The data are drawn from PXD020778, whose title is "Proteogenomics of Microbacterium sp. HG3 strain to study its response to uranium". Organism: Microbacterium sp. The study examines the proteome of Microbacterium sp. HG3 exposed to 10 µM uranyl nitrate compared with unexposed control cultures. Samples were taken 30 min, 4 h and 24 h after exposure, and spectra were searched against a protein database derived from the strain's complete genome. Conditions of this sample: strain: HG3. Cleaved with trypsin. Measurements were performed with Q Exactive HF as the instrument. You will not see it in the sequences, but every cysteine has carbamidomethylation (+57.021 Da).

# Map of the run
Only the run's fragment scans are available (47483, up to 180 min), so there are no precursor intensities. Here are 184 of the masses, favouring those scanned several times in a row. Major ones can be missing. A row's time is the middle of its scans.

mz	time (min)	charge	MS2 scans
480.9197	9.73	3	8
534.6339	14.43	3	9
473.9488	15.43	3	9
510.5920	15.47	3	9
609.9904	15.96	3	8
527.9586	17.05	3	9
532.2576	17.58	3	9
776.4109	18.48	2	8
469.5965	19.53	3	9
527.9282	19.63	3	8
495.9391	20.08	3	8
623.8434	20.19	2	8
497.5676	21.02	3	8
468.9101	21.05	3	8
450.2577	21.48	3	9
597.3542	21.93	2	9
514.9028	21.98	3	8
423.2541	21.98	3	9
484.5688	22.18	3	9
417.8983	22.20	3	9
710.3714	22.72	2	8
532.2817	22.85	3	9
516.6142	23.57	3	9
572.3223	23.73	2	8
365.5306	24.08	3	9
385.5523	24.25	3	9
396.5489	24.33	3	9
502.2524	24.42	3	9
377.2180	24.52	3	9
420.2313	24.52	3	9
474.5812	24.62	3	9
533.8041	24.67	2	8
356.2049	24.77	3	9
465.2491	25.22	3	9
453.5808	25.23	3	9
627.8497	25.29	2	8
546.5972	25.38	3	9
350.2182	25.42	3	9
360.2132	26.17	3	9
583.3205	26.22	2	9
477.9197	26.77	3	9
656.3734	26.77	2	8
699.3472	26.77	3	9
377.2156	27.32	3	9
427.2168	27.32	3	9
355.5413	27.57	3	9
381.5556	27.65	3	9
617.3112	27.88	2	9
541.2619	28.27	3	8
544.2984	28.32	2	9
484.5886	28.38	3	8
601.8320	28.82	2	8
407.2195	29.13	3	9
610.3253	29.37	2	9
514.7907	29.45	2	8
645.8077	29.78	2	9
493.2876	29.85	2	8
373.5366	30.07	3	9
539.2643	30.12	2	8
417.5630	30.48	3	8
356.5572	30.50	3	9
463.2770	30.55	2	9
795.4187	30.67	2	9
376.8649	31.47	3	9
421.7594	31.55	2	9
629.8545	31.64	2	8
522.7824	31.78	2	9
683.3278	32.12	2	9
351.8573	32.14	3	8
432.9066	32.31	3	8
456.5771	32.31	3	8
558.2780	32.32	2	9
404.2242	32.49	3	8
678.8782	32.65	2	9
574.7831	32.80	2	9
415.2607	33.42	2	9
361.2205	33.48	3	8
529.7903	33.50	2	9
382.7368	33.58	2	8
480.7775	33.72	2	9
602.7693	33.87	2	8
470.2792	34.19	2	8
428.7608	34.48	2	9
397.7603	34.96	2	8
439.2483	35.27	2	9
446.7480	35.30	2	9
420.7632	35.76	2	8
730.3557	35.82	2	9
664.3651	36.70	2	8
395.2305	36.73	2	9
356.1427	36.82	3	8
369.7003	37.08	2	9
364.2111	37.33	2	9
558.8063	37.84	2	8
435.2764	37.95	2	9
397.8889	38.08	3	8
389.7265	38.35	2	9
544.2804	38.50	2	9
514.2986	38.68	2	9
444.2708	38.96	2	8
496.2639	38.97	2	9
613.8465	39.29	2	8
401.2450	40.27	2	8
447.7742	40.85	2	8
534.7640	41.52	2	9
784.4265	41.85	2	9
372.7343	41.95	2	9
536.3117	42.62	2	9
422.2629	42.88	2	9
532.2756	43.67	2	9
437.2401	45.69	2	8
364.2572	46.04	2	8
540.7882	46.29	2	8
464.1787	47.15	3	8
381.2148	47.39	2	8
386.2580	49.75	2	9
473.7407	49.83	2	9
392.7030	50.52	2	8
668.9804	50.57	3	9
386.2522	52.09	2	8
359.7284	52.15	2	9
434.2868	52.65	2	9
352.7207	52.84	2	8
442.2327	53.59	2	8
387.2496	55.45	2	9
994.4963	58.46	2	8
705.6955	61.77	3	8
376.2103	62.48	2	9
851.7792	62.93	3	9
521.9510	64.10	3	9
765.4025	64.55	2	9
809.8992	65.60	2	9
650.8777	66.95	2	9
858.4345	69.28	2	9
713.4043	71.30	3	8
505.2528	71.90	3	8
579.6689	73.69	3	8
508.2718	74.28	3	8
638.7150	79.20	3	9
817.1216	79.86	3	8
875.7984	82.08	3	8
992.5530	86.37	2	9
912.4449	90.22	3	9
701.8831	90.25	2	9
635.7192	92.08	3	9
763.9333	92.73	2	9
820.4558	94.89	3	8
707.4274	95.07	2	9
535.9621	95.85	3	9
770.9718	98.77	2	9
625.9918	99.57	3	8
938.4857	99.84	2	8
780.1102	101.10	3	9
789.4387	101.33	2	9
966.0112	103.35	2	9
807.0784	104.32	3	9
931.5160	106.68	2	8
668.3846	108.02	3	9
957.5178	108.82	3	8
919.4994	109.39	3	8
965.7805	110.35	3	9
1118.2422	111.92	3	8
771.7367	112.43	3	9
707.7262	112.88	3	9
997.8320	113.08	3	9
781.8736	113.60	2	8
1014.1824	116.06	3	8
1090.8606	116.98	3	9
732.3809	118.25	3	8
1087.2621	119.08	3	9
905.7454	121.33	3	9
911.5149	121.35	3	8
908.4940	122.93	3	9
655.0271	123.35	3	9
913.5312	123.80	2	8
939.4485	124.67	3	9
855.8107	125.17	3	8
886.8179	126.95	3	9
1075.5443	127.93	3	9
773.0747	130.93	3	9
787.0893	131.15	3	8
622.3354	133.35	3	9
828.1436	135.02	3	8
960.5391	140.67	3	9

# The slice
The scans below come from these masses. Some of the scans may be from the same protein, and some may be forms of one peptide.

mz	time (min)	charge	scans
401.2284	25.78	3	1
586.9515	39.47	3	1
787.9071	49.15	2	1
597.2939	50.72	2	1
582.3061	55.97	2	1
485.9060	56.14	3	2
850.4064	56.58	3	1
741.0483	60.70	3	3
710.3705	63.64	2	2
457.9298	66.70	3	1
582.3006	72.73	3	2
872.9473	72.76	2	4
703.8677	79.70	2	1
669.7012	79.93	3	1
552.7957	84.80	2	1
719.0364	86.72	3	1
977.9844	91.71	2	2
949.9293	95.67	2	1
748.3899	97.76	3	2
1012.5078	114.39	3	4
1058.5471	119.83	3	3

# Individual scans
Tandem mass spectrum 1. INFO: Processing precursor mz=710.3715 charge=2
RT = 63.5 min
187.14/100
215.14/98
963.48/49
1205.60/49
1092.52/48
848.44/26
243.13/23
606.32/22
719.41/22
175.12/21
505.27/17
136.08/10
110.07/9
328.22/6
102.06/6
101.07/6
Sequence: TLLEDELTSTAAR (99%)
Protein: MotA/TolQ/ExbB proton channel family protein (NMQ05_04955, A0ACD4B979, Microbacterium maritypicum)
Marked peaks:
187.14/100 "a2"
215.14/98 "b2"
963.48/49 "y9"
1205.60/49 "y11"
1092.52/48 "y10"
848.44/26 "y8"
243.13/23 "internal LE"
606.32/22 "y6"
719.41/22 "y7"
175.12/21 "y1"
505.27/17 "y5"
136.08/10 "unknown"
110.07/9 "unknown"
328.22/6 "b3"
102.06/6 "immonium E"
101.07/6 "unknown"

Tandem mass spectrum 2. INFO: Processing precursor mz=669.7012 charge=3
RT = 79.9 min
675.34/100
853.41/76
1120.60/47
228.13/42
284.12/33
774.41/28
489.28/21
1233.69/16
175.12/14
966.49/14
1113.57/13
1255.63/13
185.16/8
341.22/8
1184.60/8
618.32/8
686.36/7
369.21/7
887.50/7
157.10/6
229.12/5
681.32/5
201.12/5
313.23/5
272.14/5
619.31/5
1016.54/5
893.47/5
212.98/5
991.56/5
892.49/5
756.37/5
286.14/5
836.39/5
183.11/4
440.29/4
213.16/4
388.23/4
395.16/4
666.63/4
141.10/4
Sequence: GGLIVISHDVELVGETVNR (99%)
Protein: ABC-F family ATP-binding cassette domain-containing protein (PWF71_07410, A0AAJ6AQM1, Microbacterium maritypicum)
Marked peaks:
675.34/100 "y6"
853.41/76 "unknown"
1120.60/47 "b11"
228.13/42 "b3"
284.12/33 "unknown"
774.41/28 "y7"
489.28/21 "y4"
1233.69/16 "b12"
175.12/14 "y1"
966.49/14 "unknown"
1113.57/13 "unknown"
1255.63/13 "unknown"
185.16/8 "internal IV-CO"
341.22/8 "b4"
1184.60/8 "unknown"
618.32/8 "y5"
686.36/7 "unknown"
369.21/7 "unknown"
887.50/7 "y8"
157.10/6 "internal VG"
229.12/5 "internal VE"
681.32/5 "unknown"
201.12/5 "internal IS"
313.23/5 "a4"
272.14/5 "y2-NH3"
619.31/5 "unknown"
1016.54/5 "y9"
893.47/5 "unknown"
212.98/5 "unknown"
991.56/5 "b10"
892.49/5 "b9"
756.37/5 "unknown"
286.14/5 "internal VGE"
836.39/5 "unknown"
183.11/4 "internal IS-H2O"
440.29/4 "b5"
213.16/4 "internal IV"
388.23/4 "y3"
395.16/4 "unknown"
666.63/4 "unknown"
141.10/4 "unknown"
Another precursor seems to contribute: AGVEPADIAAFIPHQANMR, 3+, precursor 670.01. Ions: y7 853.41, y9 1113.57, y10 1184.60, y11 1255.63

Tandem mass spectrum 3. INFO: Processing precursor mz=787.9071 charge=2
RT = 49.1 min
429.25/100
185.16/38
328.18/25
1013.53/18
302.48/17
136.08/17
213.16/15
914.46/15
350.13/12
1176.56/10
Sequence: LVDAYVEEQVPNAK (90%)
Marked peaks:
429.25/100 "y4"
185.16/38 "a2"
328.18/25 "b3"
1013.53/18 "y9"
302.48/17 "unknown"
136.08/17 "immonium Y"
213.16/15 "b2"
914.46/15 "y8"
350.13/12 "internal DAY"
1176.56/10 "unknown"

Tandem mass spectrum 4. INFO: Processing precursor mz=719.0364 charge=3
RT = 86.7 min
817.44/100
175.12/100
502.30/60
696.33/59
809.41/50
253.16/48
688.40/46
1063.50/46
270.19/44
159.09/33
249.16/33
Sequence: LRPHDAWADLYESVVLDR (90%)
Protein: DUF262 domain-containing protein (PWF71_07480, A0AAJ5VE26, Microbacterium maritypicum)
Marked peaks:
817.44/100 "y7"
175.12/100 "y1"
502.30/60 "y4"
696.33/59 "unknown"
809.41/50 "unknown"
253.16/48 "b2-NH3"
688.40/46 "y6"
1063.50/46 "unknown"
270.19/44 "b2"
159.09/33 "immonium W"
249.16/33 "unknown"

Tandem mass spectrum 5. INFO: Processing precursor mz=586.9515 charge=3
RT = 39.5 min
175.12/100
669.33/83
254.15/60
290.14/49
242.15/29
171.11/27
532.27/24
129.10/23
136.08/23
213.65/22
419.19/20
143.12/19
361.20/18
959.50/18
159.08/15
Sequence: GTIQYGNGDAIHIEDR (90%)
Marked peaks:
175.12/100 "y1"
669.33/83 "y5"
254.15/60 "b3-H2O"
290.14/49 "y2"
242.15/29 "internal IQ"
171.11/27 "unknown"
532.27/24 "y4"
129.10/23 "unknown"
136.08/23 "immonium Y"
213.65/22 "unknown"
419.19/20 "y3"
143.12/19 "unknown"
361.20/18 "unknown"
959.50/18 "unknown"
159.08/15 "b2"

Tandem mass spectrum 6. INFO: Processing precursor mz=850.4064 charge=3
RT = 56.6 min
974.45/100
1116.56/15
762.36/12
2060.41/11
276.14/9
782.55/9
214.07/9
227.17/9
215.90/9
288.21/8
Sequence: GLGQLNLGM[Oxidation]SEAALAMGSDDPAVADK at M+2 (20%) / GLGQLNLGMSEAALAM[Oxidation]GSDDPAVADK at M+2 (20%) / GLGQLN[Deamidated]LGM[Oxidation]SEAALAMGSDDPAVADK at M+1 (15%) / EAFQLHQLNHDEIPDTDEELR (15%)
Protein: ABC-F family ATP-binding cassette domain-containing protein (PWF71_07410, A0AAJ6AQM1, Microbacterium maritypicum), if the peptide is right
Marked peaks, assuming the first:
974.45/100 "y10"
1116.56/15 "unknown"
762.36/12 "unknown"
2060.41/11 "unknown"
276.14/9 "unknown"
782.55/9 "unknown"
214.07/9 "unknown"
227.17/9 "unknown"
215.90/9 "unknown"
288.21/8 "unknown"

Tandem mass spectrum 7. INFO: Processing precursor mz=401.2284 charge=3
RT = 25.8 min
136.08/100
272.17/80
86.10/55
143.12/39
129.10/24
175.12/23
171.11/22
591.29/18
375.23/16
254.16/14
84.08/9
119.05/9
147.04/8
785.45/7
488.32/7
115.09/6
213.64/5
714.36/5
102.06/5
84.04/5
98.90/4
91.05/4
Sequence: YPRPAEIVTR (85%)
Marked peaks:
136.08/100 "immonium Y"
272.17/80 "unknown"
86.10/55 "immonium L/I"
143.12/39 "unknown"
129.10/24 "unknown"
175.12/23 "y1"
171.11/22 "unknown"
591.29/18 "unknown"
375.23/16 "y3"
254.16/14 "internal PR"
84.08/9 "unknown"
119.05/9 "unknown"
147.04/8 "unknown"
785.45/7 "y7"
488.32/7 "y4"
115.09/6 "unknown"
213.64/5 "unknown"
714.36/5 "b6"
102.06/5 "immonium E"
84.04/5 "immonium E-H2O"
98.90/4 "unknown"
91.05/4 "unknown"

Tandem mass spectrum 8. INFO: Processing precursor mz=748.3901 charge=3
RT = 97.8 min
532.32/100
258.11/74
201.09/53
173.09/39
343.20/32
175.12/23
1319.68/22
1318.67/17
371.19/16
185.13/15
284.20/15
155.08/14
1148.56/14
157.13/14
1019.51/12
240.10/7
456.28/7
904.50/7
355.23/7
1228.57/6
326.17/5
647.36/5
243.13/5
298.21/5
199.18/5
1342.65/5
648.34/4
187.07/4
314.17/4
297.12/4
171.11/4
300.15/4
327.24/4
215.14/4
Sequence: AEGLLALEQGLEDEKDPFLR (99%)
Protein: MotA/TolQ/ExbB proton channel family protein (NMQ05_04955, A0ACD4B979, Microbacterium maritypicum)
Marked peaks:
532.32/100 "y4"
258.11/74 "b3"
201.09/53 "b2"
173.09/39 "a2"
343.20/32 "a4"
175.12/23 "y1"
1319.68/22 "y11 M+1"
1318.67/17 "y11"
371.19/16 "b4"
185.13/15 "internal LA"
284.20/15 "internal GLL"
155.08/14 "unknown"
1148.56/14 "y9"
157.13/14 "internal LA-CO"
1019.51/12 "y8"
240.10/7 "b3-H2O"
456.28/7 "unknown"
904.50/7 "y7"
355.23/7 "internal GLLA"
1228.57/6 "unknown"
326.17/5 "unknown"
647.36/5 "y5"
243.13/5 "internal LE"
298.21/5 "internal LLA"
199.18/5 "unknown"
1342.65/5 "unknown"
648.34/4 "unknown"
187.07/4 "internal EG"
314.17/4 "internal ALE"
297.12/4 "unknown"
171.11/4 "internal GL"
300.15/4 "internal EGL"
327.24/4 "unknown"
215.14/4 "internal LE-CO"

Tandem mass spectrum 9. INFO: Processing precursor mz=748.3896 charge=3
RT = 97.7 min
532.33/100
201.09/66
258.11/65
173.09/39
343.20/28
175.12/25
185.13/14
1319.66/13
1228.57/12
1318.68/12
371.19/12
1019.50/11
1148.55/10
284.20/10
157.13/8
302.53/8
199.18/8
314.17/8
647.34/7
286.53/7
The same precursor as scan 8 and at about the same time. Recurring here: scan 8's b3, b4, y1, y4, y5, y8, y9 and y11.
Sequence: AEGLLALEQGLEDEKDPFLR (90%)
Protein: MotA/TolQ/ExbB proton channel family protein (NMQ05_04955, A0ACD4B979, Microbacterium maritypicum)
Marked peaks:
532.33/100 "y4"
201.09/66 "b2"
258.11/65 "b3"
173.09/39 "a2"
343.20/28 "a4"
175.12/25 "y1"
185.13/14 "internal LA"
1319.66/13 "unknown"
1228.57/12 "unknown"
1318.68/12 "y11"
371.19/12 "b4"
1019.50/11 "y8"
1148.55/10 "y9"
284.20/10 "internal GLL"
157.13/8 "internal LA-CO"
302.53/8 "unknown"
199.18/8 "unknown"
314.17/8 "internal ALE"
647.34/7 "y5"
286.53/7 "unknown"

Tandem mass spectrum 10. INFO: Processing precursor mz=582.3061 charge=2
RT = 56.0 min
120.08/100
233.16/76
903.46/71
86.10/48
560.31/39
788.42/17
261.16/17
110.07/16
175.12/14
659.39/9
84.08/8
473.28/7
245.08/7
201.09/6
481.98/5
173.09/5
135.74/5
Sequence: FLDEVSGQLR (99%)
Marked peaks:
120.08/100 "immonium F"
233.16/76 "a2"
903.46/71 "y8"
86.10/48 "immonium L/I"
560.31/39 "y5"
788.42/17 "y7"
261.16/17 "b2"
110.07/16 "unknown"
175.12/14 "y1"
659.39/9 "y6"
84.08/8 "unknown"
473.28/7 "y4"
245.08/7 "internal DE"
201.09/6 "unknown"
481.98/5 "unknown"
173.09/5 "unknown"
135.74/5 "unknown"

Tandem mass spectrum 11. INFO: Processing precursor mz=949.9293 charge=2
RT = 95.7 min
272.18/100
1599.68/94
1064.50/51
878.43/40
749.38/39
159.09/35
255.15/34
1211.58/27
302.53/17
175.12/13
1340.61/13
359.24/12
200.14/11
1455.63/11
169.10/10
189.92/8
Sequence: WIGSDEFWESSTDALR (99%)
Marked peaks:
272.18/100 "a2"
1599.68/94 "y14"
1064.50/51 "y9"
878.43/40 "y8"
749.38/39 "y7"
159.09/35 "immonium W"
255.15/34 "unknown"
1211.58/27 "y10"
302.53/17 "unknown"
175.12/13 "y1"
1340.61/13 "y11"
359.24/12 "y3"
200.14/11 "unknown"
1455.63/11 "y12"
169.10/10 "unknown"
189.92/8 "unknown"

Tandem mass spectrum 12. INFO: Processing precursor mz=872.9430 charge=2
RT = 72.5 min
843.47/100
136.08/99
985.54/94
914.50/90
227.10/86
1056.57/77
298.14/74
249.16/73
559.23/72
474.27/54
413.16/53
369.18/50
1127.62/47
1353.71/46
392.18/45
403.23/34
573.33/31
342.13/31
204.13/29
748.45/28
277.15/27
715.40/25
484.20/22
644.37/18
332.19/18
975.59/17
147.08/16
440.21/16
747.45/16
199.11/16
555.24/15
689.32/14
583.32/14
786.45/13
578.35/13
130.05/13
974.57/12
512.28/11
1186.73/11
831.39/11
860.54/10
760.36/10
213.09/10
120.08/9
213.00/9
Sequence: YLDPEAAAAGAAAVAAQGK (90%)
Protein: Phosphoglyceromutase (NMQ05_13720, A0ACD4B3T7, Microbacterium maritypicum)
Marked peaks:
843.47/100 "y10"
136.08/99 "immonium Y"
985.54/94 "y12"
914.50/90 "y11"
227.10/86 "internal PE"
1056.57/77 "y13"
298.14/74 "internal PEA"
249.16/73 "a2"
559.23/72 "unknown"
474.27/54 "y5"
413.16/53 "unknown"
369.18/50 "internal PEAA"
1127.62/47 "y14"
1353.71/46 "y16"
392.18/45 "b3"
403.23/34 "y4"
573.33/31 "y6"
342.13/31 "internal DPE"
204.13/29 "y2"
748.45/28 "unknown"
277.15/27 "b2"
715.40/25 "y8"
484.20/22 "unknown"
644.37/18 "y7"
332.19/18 "y3"
975.59/17 "unknown"
147.08/16 "unknown"
440.21/16 "internal PEAAA"
747.45/16 "unknown"
199.11/16 "internal PE-CO"
555.24/15 "unknown"
689.32/14 "b6"
583.32/14 "unknown"
786.45/13 "y9"
578.35/13 "unknown"
130.05/13 "unknown"
974.57/12 "unknown"
512.28/11 "unknown"
1186.73/11 "unknown"
831.39/11 "b8"
860.54/10 "unknown"
760.36/10 "b7"
213.09/10 "internal DP"
120.08/9 "unknown"
213.00/9 "unknown"

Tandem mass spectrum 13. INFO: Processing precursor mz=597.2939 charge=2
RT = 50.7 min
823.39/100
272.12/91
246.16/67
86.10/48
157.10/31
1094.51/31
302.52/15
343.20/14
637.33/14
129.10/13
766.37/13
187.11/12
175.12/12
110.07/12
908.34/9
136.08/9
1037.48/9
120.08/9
Sequence: VGDVGEYLDAR (99%)
Marked peaks:
823.39/100 "y7"
272.12/91 "b3"
246.16/67 "y2"
86.10/48 "immonium L/I"
157.10/31 "b2"
1094.51/31 "y10"
302.52/15 "unknown"
343.20/14 "unknown"
637.33/14 "y5"
129.10/13 "a2"
766.37/13 "y6"
187.11/12 "unknown"
175.12/12 "y1"
110.07/12 "unknown"
908.34/9 "unknown"
136.08/9 "immonium Y"
1037.48/9 "y9"
120.08/9 "unknown"

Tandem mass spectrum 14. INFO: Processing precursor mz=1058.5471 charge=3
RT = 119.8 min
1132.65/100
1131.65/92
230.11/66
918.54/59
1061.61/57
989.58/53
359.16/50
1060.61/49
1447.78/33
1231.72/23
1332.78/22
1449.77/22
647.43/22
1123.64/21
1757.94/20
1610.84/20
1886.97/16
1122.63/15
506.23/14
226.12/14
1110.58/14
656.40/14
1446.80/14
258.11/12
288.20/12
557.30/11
Sequence: no peptide assigned

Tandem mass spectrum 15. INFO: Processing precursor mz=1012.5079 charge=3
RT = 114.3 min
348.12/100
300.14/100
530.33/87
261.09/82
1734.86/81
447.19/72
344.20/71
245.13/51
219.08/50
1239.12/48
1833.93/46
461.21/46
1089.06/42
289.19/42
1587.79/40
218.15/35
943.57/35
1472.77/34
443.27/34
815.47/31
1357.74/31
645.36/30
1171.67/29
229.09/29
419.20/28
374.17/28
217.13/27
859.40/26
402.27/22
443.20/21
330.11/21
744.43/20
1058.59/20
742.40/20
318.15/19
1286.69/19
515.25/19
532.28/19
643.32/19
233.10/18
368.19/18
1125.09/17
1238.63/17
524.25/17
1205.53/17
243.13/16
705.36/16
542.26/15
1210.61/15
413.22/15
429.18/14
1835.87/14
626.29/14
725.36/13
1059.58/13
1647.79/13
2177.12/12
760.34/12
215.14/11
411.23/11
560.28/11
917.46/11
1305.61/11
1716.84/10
Sequence: VSMELGGNAPFVVFDDADLDKAVDGALAAK (99%)
Marked peaks:
348.12/100 "internal SME"
300.14/100 "b3-H2O"
530.33/87 "y6"
261.09/82 "internal ME"
1734.86/81 "y17"
447.19/72 "b4"
344.20/71 "internal PFV"
245.13/51 "internal PF"
219.08/50 "internal SM"
1239.12/48 "y25(2+) M+1"
1833.93/46 "y18"
461.21/46 "internal SMEL"
1089.06/42 "y21(2+)"
289.19/42 "y3"
1587.79/40 "y16"
218.15/35 "y2"
943.57/35 "y10"
1472.77/34 "y15"
443.27/34 "internal PFVV"
815.47/31 "y9"
1357.74/31 "y14"
645.36/30 "y7"
1171.67/29 "y12"
229.09/29 "internal GGN"
419.20/28 "a4"
374.17/28 "internal MEL"
217.13/27 "internal PF-CO"
859.40/26 "b9"
402.27/22 "y4"
443.20/21 "unknown"
330.11/21 "internal SME-H2O"
744.43/20 "y8"
1058.59/20 "y11"
742.40/20 "unknown"
318.15/19 "b3"
1286.69/19 "y13"
515.25/19 "unknown"
532.28/19 "a5"
643.32/19 "unknown"
233.10/18 "internal ME-CO"
368.19/18 "unknown"
1125.09/17 "unknown"
1238.63/17 "y25(2+)"
524.25/17 "unknown"
1205.53/17 "unknown"
243.13/16 "internal EL"
705.36/16 "internal PFVVFD"
542.26/15 "b5-H2O"
1210.61/15 "unknown"
413.22/15 "unknown"
429.18/14 "b4-H2O"
1835.87/14 "unknown"
626.29/14 "unknown"
725.36/13 "unknown"
1059.58/13 "unknown"
1647.79/13 "unknown"
2177.12/12 "y21"
760.34/12 "unknown"
215.14/11 "internal EL-CO"
411.23/11 "unknown"
560.28/11 "b5"
917.46/11 "y18(2+)"
1305.61/11 "unknown"
1716.84/10 "y17-H2O"

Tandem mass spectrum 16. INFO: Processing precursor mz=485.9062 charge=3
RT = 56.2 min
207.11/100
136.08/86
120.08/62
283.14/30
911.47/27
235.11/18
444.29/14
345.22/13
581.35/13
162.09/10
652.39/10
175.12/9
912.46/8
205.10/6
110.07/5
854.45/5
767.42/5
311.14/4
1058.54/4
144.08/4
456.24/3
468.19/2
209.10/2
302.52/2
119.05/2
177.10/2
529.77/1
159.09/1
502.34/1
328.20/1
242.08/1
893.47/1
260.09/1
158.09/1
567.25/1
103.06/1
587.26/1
Sequence: SFYFGSDAHVGLR (99%)
Marked peaks:
207.11/100 "a2"
136.08/86 "immonium Y"
120.08/62 "immonium F"
283.14/30 "internal FY-CO"
911.47/27 "y9"
235.11/18 "b2"
444.29/14 "y4"
345.22/13 "y3"
581.35/13 "y5"
162.09/10 "unknown"
652.39/10 "y6"
175.12/9 "y1"
912.46/8 "unknown"
205.10/6 "internal FG"
110.07/5 "immonium H"
854.45/5 "y8"
767.42/5 "y7"
311.14/4 "internal FY"
1058.54/4 "y10"
144.08/4 "unknown"
456.24/3 "y9(2+)"
468.19/2 "unknown"
209.10/2 "internal AH"
302.52/2 "unknown"
119.05/2 "unknown"
177.10/2 "internal FG-CO"
529.77/1 "y10(2+)"
159.09/1 "unknown"
502.34/1 "unknown"
328.20/1 "y3-NH3"
242.08/1 "internal GSD-H2O"
893.47/1 "y9-H2O"
260.09/1 "internal GSD"
158.09/1 "y1-NH3"
567.25/1 "unknown"
103.06/1 "unknown"
587.26/1 "unknown"

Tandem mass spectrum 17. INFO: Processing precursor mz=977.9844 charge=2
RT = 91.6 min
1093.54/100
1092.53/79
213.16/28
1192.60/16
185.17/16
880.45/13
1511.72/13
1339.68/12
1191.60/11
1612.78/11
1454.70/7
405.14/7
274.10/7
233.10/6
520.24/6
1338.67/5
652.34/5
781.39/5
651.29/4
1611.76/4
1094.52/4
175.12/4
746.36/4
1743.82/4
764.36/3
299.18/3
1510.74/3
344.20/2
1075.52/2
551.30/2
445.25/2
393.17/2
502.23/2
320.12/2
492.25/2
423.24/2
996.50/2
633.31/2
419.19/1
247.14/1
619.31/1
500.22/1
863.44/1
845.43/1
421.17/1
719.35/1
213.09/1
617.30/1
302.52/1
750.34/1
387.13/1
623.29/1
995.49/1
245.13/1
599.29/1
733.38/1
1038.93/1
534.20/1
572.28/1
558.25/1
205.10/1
Sequence: VLMTGDFVPDVETGATFR (99%)
Marked peaks:
1093.54/100 "y10 M+1"
1092.53/79 "y10"
213.16/28 "b2"
1192.60/16 "y11 M+1"
185.17/16 "a2"
880.45/13 "y8"
1511.72/13 "unknown"
1339.68/12 "unknown"
1191.60/11 "y11"
1612.78/11 "unknown"
1454.70/7 "unknown"
405.14/7 "internal MTGD"
274.10/7 "internal TGD"
233.10/6 "internal MT"
520.24/6 "unknown"
1338.67/5 "y12"
652.34/5 "y6"
781.39/5 "y7"
651.29/4 "unknown"
1611.76/4 "y15"
1094.52/4 "unknown"
175.12/4 "y1"
746.36/4 "b7-H2O"
1743.82/4 "unknown"
764.36/3 "b7"
299.18/3 "unknown"
1510.74/3 "y14"
344.20/2 "b3"
1075.52/2 "b10"
551.30/2 "y5"
445.25/2 "b4"
393.17/2 "unknown"
502.23/2 "unknown"
320.12/2 "internal GDF"
492.25/2 "unknown"
423.24/2 "y3"
996.50/2 "unknown"
633.31/2 "unknown"
419.19/1 "internal GDFV"
247.14/1 "internal FV"
619.31/1 "unknown"
500.22/1 "unknown"
863.44/1 "b8"
845.43/1 "b8-H2O"
421.17/1 "internal TGDF"
719.35/1 "unknown"
213.09/1 "internal PD"
617.30/1 "b6"
302.52/1 "unknown"
750.34/1 "unknown"
387.13/1 "unknown"
623.29/1 "unknown"
995.49/1 "y9"
245.13/1 "internal LM"
599.29/1 "b6-H2O"
733.38/1 "unknown"
1038.93/1 "unknown"
534.20/1 "unknown"
572.28/1 "unknown"
558.25/1 "unknown"
205.10/1 "internal MT-CO"

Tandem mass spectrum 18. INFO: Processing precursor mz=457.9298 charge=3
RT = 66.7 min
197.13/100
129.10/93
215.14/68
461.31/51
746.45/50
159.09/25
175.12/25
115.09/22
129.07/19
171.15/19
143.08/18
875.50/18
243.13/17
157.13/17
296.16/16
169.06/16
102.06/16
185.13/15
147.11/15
Sequence: no reliable match

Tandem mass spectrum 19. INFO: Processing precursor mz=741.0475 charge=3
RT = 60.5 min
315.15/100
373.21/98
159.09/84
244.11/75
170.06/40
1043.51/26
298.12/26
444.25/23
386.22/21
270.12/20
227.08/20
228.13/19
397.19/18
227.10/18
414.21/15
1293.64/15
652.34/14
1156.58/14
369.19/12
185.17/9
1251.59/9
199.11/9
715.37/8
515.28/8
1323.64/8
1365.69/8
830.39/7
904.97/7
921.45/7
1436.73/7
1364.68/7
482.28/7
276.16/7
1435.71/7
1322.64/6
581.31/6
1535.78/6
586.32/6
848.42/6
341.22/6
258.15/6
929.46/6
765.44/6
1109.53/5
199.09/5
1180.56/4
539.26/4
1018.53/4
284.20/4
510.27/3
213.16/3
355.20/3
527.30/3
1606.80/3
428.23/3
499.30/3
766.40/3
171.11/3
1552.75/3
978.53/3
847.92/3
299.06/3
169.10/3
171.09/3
Sequence: WGAVIAASTAHINVDEAAAPEK (99%)
Protein: Low specificity L-threonine aldolase (F6W70_02630, A0AAD3ZZA6, Microbacterium maritypicum)
Marked peaks:
315.15/100 "b3"
373.21/98 "y3"
159.09/84 "immonium W"
244.11/75 "b2"
170.06/40 "unknown"
1043.51/26 "y10"
298.12/26 "unknown"
444.25/23 "y4"
386.22/21 "a4"
270.12/20 "unknown"
227.08/20 "unknown"
228.13/19 "internal IN"
397.19/18 "unknown"
227.10/18 "internal PE"
414.21/15 "b4"
1293.64/15 "y12"
652.34/14 "unknown"
1156.58/14 "y11"
369.19/12 "unknown"
185.17/9 "internal VI-CO"
1251.59/9 "unknown"
199.11/9 "internal PE-CO"
715.37/8 "y7"
515.28/8 "y5"
1323.64/8 "unknown"
1365.69/8 "y13 M+1"
830.39/7 "y8"
904.97/7 "unknown"
921.45/7 "unknown"
1436.73/7 "unknown"
1364.68/7 "y13"
482.28/7 "unknown"
276.16/7 "y2"
1435.71/7 "unknown"
1322.64/6 "unknown"
581.31/6 "unknown"
1535.78/6 "unknown"
586.32/6 "y6"
848.42/6 "unknown"
341.22/6 "internal GAVI"
258.15/6 "y5(2+)"
929.46/6 "y9"
765.44/6 "unknown"
1109.53/5 "unknown"
199.09/5 "unknown"
1180.56/4 "unknown"
539.26/4 "unknown"
1018.53/4 "unknown"
284.20/4 "internal AVI"
510.27/3 "unknown"
213.16/3 "internal VI"
355.20/3 "y3-H2O"
527.30/3 "b5"
1606.80/3 "unknown"
428.23/3 "unknown"
499.30/3 "a5"
766.40/3 "unknown"
171.11/3 "internal AV"
1552.75/3 "y15"
978.53/3 "unknown"
847.92/3 "y17(2+)"
299.06/3 "unknown"
169.10/3 "internal AP"
171.09/3 "unknown"

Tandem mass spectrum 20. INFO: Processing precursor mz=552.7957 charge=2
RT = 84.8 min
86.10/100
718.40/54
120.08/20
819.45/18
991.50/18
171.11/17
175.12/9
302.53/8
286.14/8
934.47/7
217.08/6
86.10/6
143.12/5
Sequence: LGDTPWFLR (99%)
Protein: Bifunctional [glutamine synthetase] adenylyltransferase/[glutamine synthetase]-adenylyl-L-tyrosine phosphorylase (F6W70_08990, A0AAD4A0E2, Microbacterium maritypicum)
Marked peaks:
86.10/100 "immonium L/I"
718.40/54 "y5"
120.08/20 "immonium F"
819.45/18 "y6"
991.50/18 "y8"
171.11/17 "b2"
175.12/9 "y1"
302.53/8 "unknown"
286.14/8 "b3"
934.47/7 "unknown"
217.08/6 "internal DT"
86.10/6 "unknown"
143.12/5 "a2"

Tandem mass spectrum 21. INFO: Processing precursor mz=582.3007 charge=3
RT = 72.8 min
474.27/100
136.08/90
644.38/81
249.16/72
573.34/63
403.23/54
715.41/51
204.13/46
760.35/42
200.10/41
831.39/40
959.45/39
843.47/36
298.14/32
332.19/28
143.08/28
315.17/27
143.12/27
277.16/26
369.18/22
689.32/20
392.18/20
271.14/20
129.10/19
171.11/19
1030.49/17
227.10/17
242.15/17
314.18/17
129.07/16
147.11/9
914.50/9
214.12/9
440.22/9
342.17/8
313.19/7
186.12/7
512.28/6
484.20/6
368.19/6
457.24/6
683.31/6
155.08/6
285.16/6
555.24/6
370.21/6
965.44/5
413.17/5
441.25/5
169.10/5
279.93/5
Same neutral mass as scan 12, in a different charge state and at about the same time. The peaks in common include scan 12's y3, y4, y5, y6, y7, y8, y10 and y11.
Sequence: YLDPEAAAAGAAAVAAQGK (99%)
Protein: Phosphoglyceromutase (NMQ05_13720, A0ACD4B3T7, Microbacterium maritypicum)
Marked peaks:
474.27/100 "y5"
136.08/90 "immonium Y"
644.38/81 "y7"
249.16/72 "a2"
573.34/63 "y6"
403.23/54 "y4"
715.41/51 "y8"
204.13/46 "y2"
760.35/42 "b7"
200.10/41 "internal AQ"
831.39/40 "b8"
959.45/39 "b10"
843.47/36 "y10"
298.14/32 "internal PEA"
332.19/28 "y3"
143.08/28 "internal AA"
315.17/27 "y3-NH3"
143.12/27 "internal AV-CO"
277.16/26 "b2"
369.18/22 "internal PEAA"
689.32/20 "b6"
392.18/20 "b3"
271.14/20 "internal AAQ"
129.10/19 "y1-H2O"
171.11/19 "internal AV"
1030.49/17 "b11"
227.10/17 "internal PE"
242.15/17 "internal AAV"
314.18/17 "y3-H2O"
129.07/16 "internal AG"
147.11/9 "y1"
914.50/9 "y11"
214.12/9 "internal AAA"
440.22/9 "internal PEAAA"
342.17/8 "unknown"
313.19/7 "internal AAAV"
186.12/7 "y2-H2O"
512.28/6 "unknown"
484.20/6 "unknown"
368.19/6 "unknown"
457.24/6 "y5-NH3"
683.31/6 "unknown"
155.08/6 "unknown"
285.16/6 "internal AAAA"
555.24/6 "unknown"
370.21/6 "internal VAAQ"
965.44/5 "unknown"
413.17/5 "internal DPEA"
441.25/5 "unknown"
169.10/5 "unknown"
279.93/5 "unknown"

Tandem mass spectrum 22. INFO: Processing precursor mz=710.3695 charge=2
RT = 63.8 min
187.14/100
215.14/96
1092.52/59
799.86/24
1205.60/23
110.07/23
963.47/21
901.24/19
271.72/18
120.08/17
Same precursor as scan 1 and at about the same time. Recurring here: scan 1's b2, y9, y10 and y11.
Sequence: TLLEDELTSTAAR (90%)
Protein: MotA/TolQ/ExbB proton channel family protein (NMQ05_04955, A0ACD4B979, Microbacterium maritypicum)
Marked peaks:
187.14/100 "a2"
215.14/96 "b2"
1092.52/59 "y10"
799.86/24 "unknown"
1205.60/23 "y11"
110.07/23 "unknown"
963.47/21 "y9"
901.24/19 "unknown"
271.72/18 "unknown"
120.08/17 "unknown"

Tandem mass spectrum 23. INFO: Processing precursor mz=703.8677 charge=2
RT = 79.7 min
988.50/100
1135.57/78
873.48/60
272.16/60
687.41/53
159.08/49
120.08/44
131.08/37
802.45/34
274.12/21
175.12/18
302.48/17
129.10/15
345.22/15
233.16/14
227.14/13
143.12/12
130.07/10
Sequence: SALFDADGTALGLR (99%)
Protein: ROK family protein (F6W70_16270, A0AAD3ZX84, Microbacterium maritypicum)
Marked peaks:
988.50/100 "y10"
1135.57/78 "y11"
873.48/60 "y9"
272.16/60 "b3"
687.41/53 "y7"
159.08/49 "b2"
120.08/44 "immonium F"
131.08/37 "a2"
802.45/34 "y8"
274.12/21 "unknown"
175.12/18 "y1"
302.48/17 "unknown"
129.10/15 "unknown"
345.22/15 "y3"
233.16/14 "unknown"
227.14/13 "unknown"
143.12/12 "unknown"
130.07/10 "unknown"

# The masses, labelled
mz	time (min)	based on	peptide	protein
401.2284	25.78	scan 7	YPRPAEIVTR	-
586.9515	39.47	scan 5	GTIQYGNGDAIHIEDR	-
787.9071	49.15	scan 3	LVDAYVEEQVPNAK	-
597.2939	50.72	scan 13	VGDVGEYLDAR	-
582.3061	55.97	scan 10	FLDEVSGQLR	-
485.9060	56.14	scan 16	SFYFGSDAHVGLR	-
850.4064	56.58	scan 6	GLGQLNLGM[Oxidation]SEAALAMGSDDPAVADK at M+2 (only a guess)	ABC-F family ATP-binding cassette domain-containing protein (A0AAJ6AQM1), if the peptide is right
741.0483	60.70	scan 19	WGAVIAASTAHINVDEAAAPEK	Low specificity L-threonine aldolase (A0AAD3ZZA6)
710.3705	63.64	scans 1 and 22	TLLEDELTSTAAR	MotA/TolQ/ExbB proton channel family protein (A0ACD4B979)
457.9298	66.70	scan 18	unlabelled	-
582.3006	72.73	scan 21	YLDPEAAAAGAAAVAAQGK	Phosphoglyceromutase (A0ACD4B3T7)
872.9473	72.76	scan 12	YLDPEAAAAGAAAVAAQGK	Phosphoglyceromutase (A0ACD4B3T7)
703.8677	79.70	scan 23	SALFDADGTALGLR	ROK family protein (A0AAD3ZX84)
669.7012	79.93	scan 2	GGLIVISHDVELVGETVNR	ABC-F family ATP-binding cassette domain-containing protein (A0AAJ6AQM1)
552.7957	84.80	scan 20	LGDTPWFLR	Bifunctional [glutamine synthetase] adenylyltransferase/[glutamine synthetase]-adenylyl-L-tyrosine phosphorylase (A0AAD4A0E2)
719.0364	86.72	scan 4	LRPHDAWADLYESVVLDR	DUF262 domain-containing protein (A0AAJ5VE26)
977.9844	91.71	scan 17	VLMTGDFVPDVETGATFR	-
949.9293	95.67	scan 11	WIGSDEFWESSTDALR	-
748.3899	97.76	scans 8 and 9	AEGLLALEQGLEDEKDPFLR	MotA/TolQ/ExbB proton channel family protein (A0ACD4B979)
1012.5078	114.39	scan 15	VSMELGGNAPFVVFDDADLDKAVDGALAAK	-
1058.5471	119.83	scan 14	unlabelled	-

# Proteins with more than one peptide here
- Scans 1, 8, 9 and 22: 2 peptides of MotA/TolQ/ExbB proton channel family protein (NMQ05_04955, A0ACD4B979, Microbacterium maritypicum). These scans cover residues 90-109 and 126-138 of its 269 residues.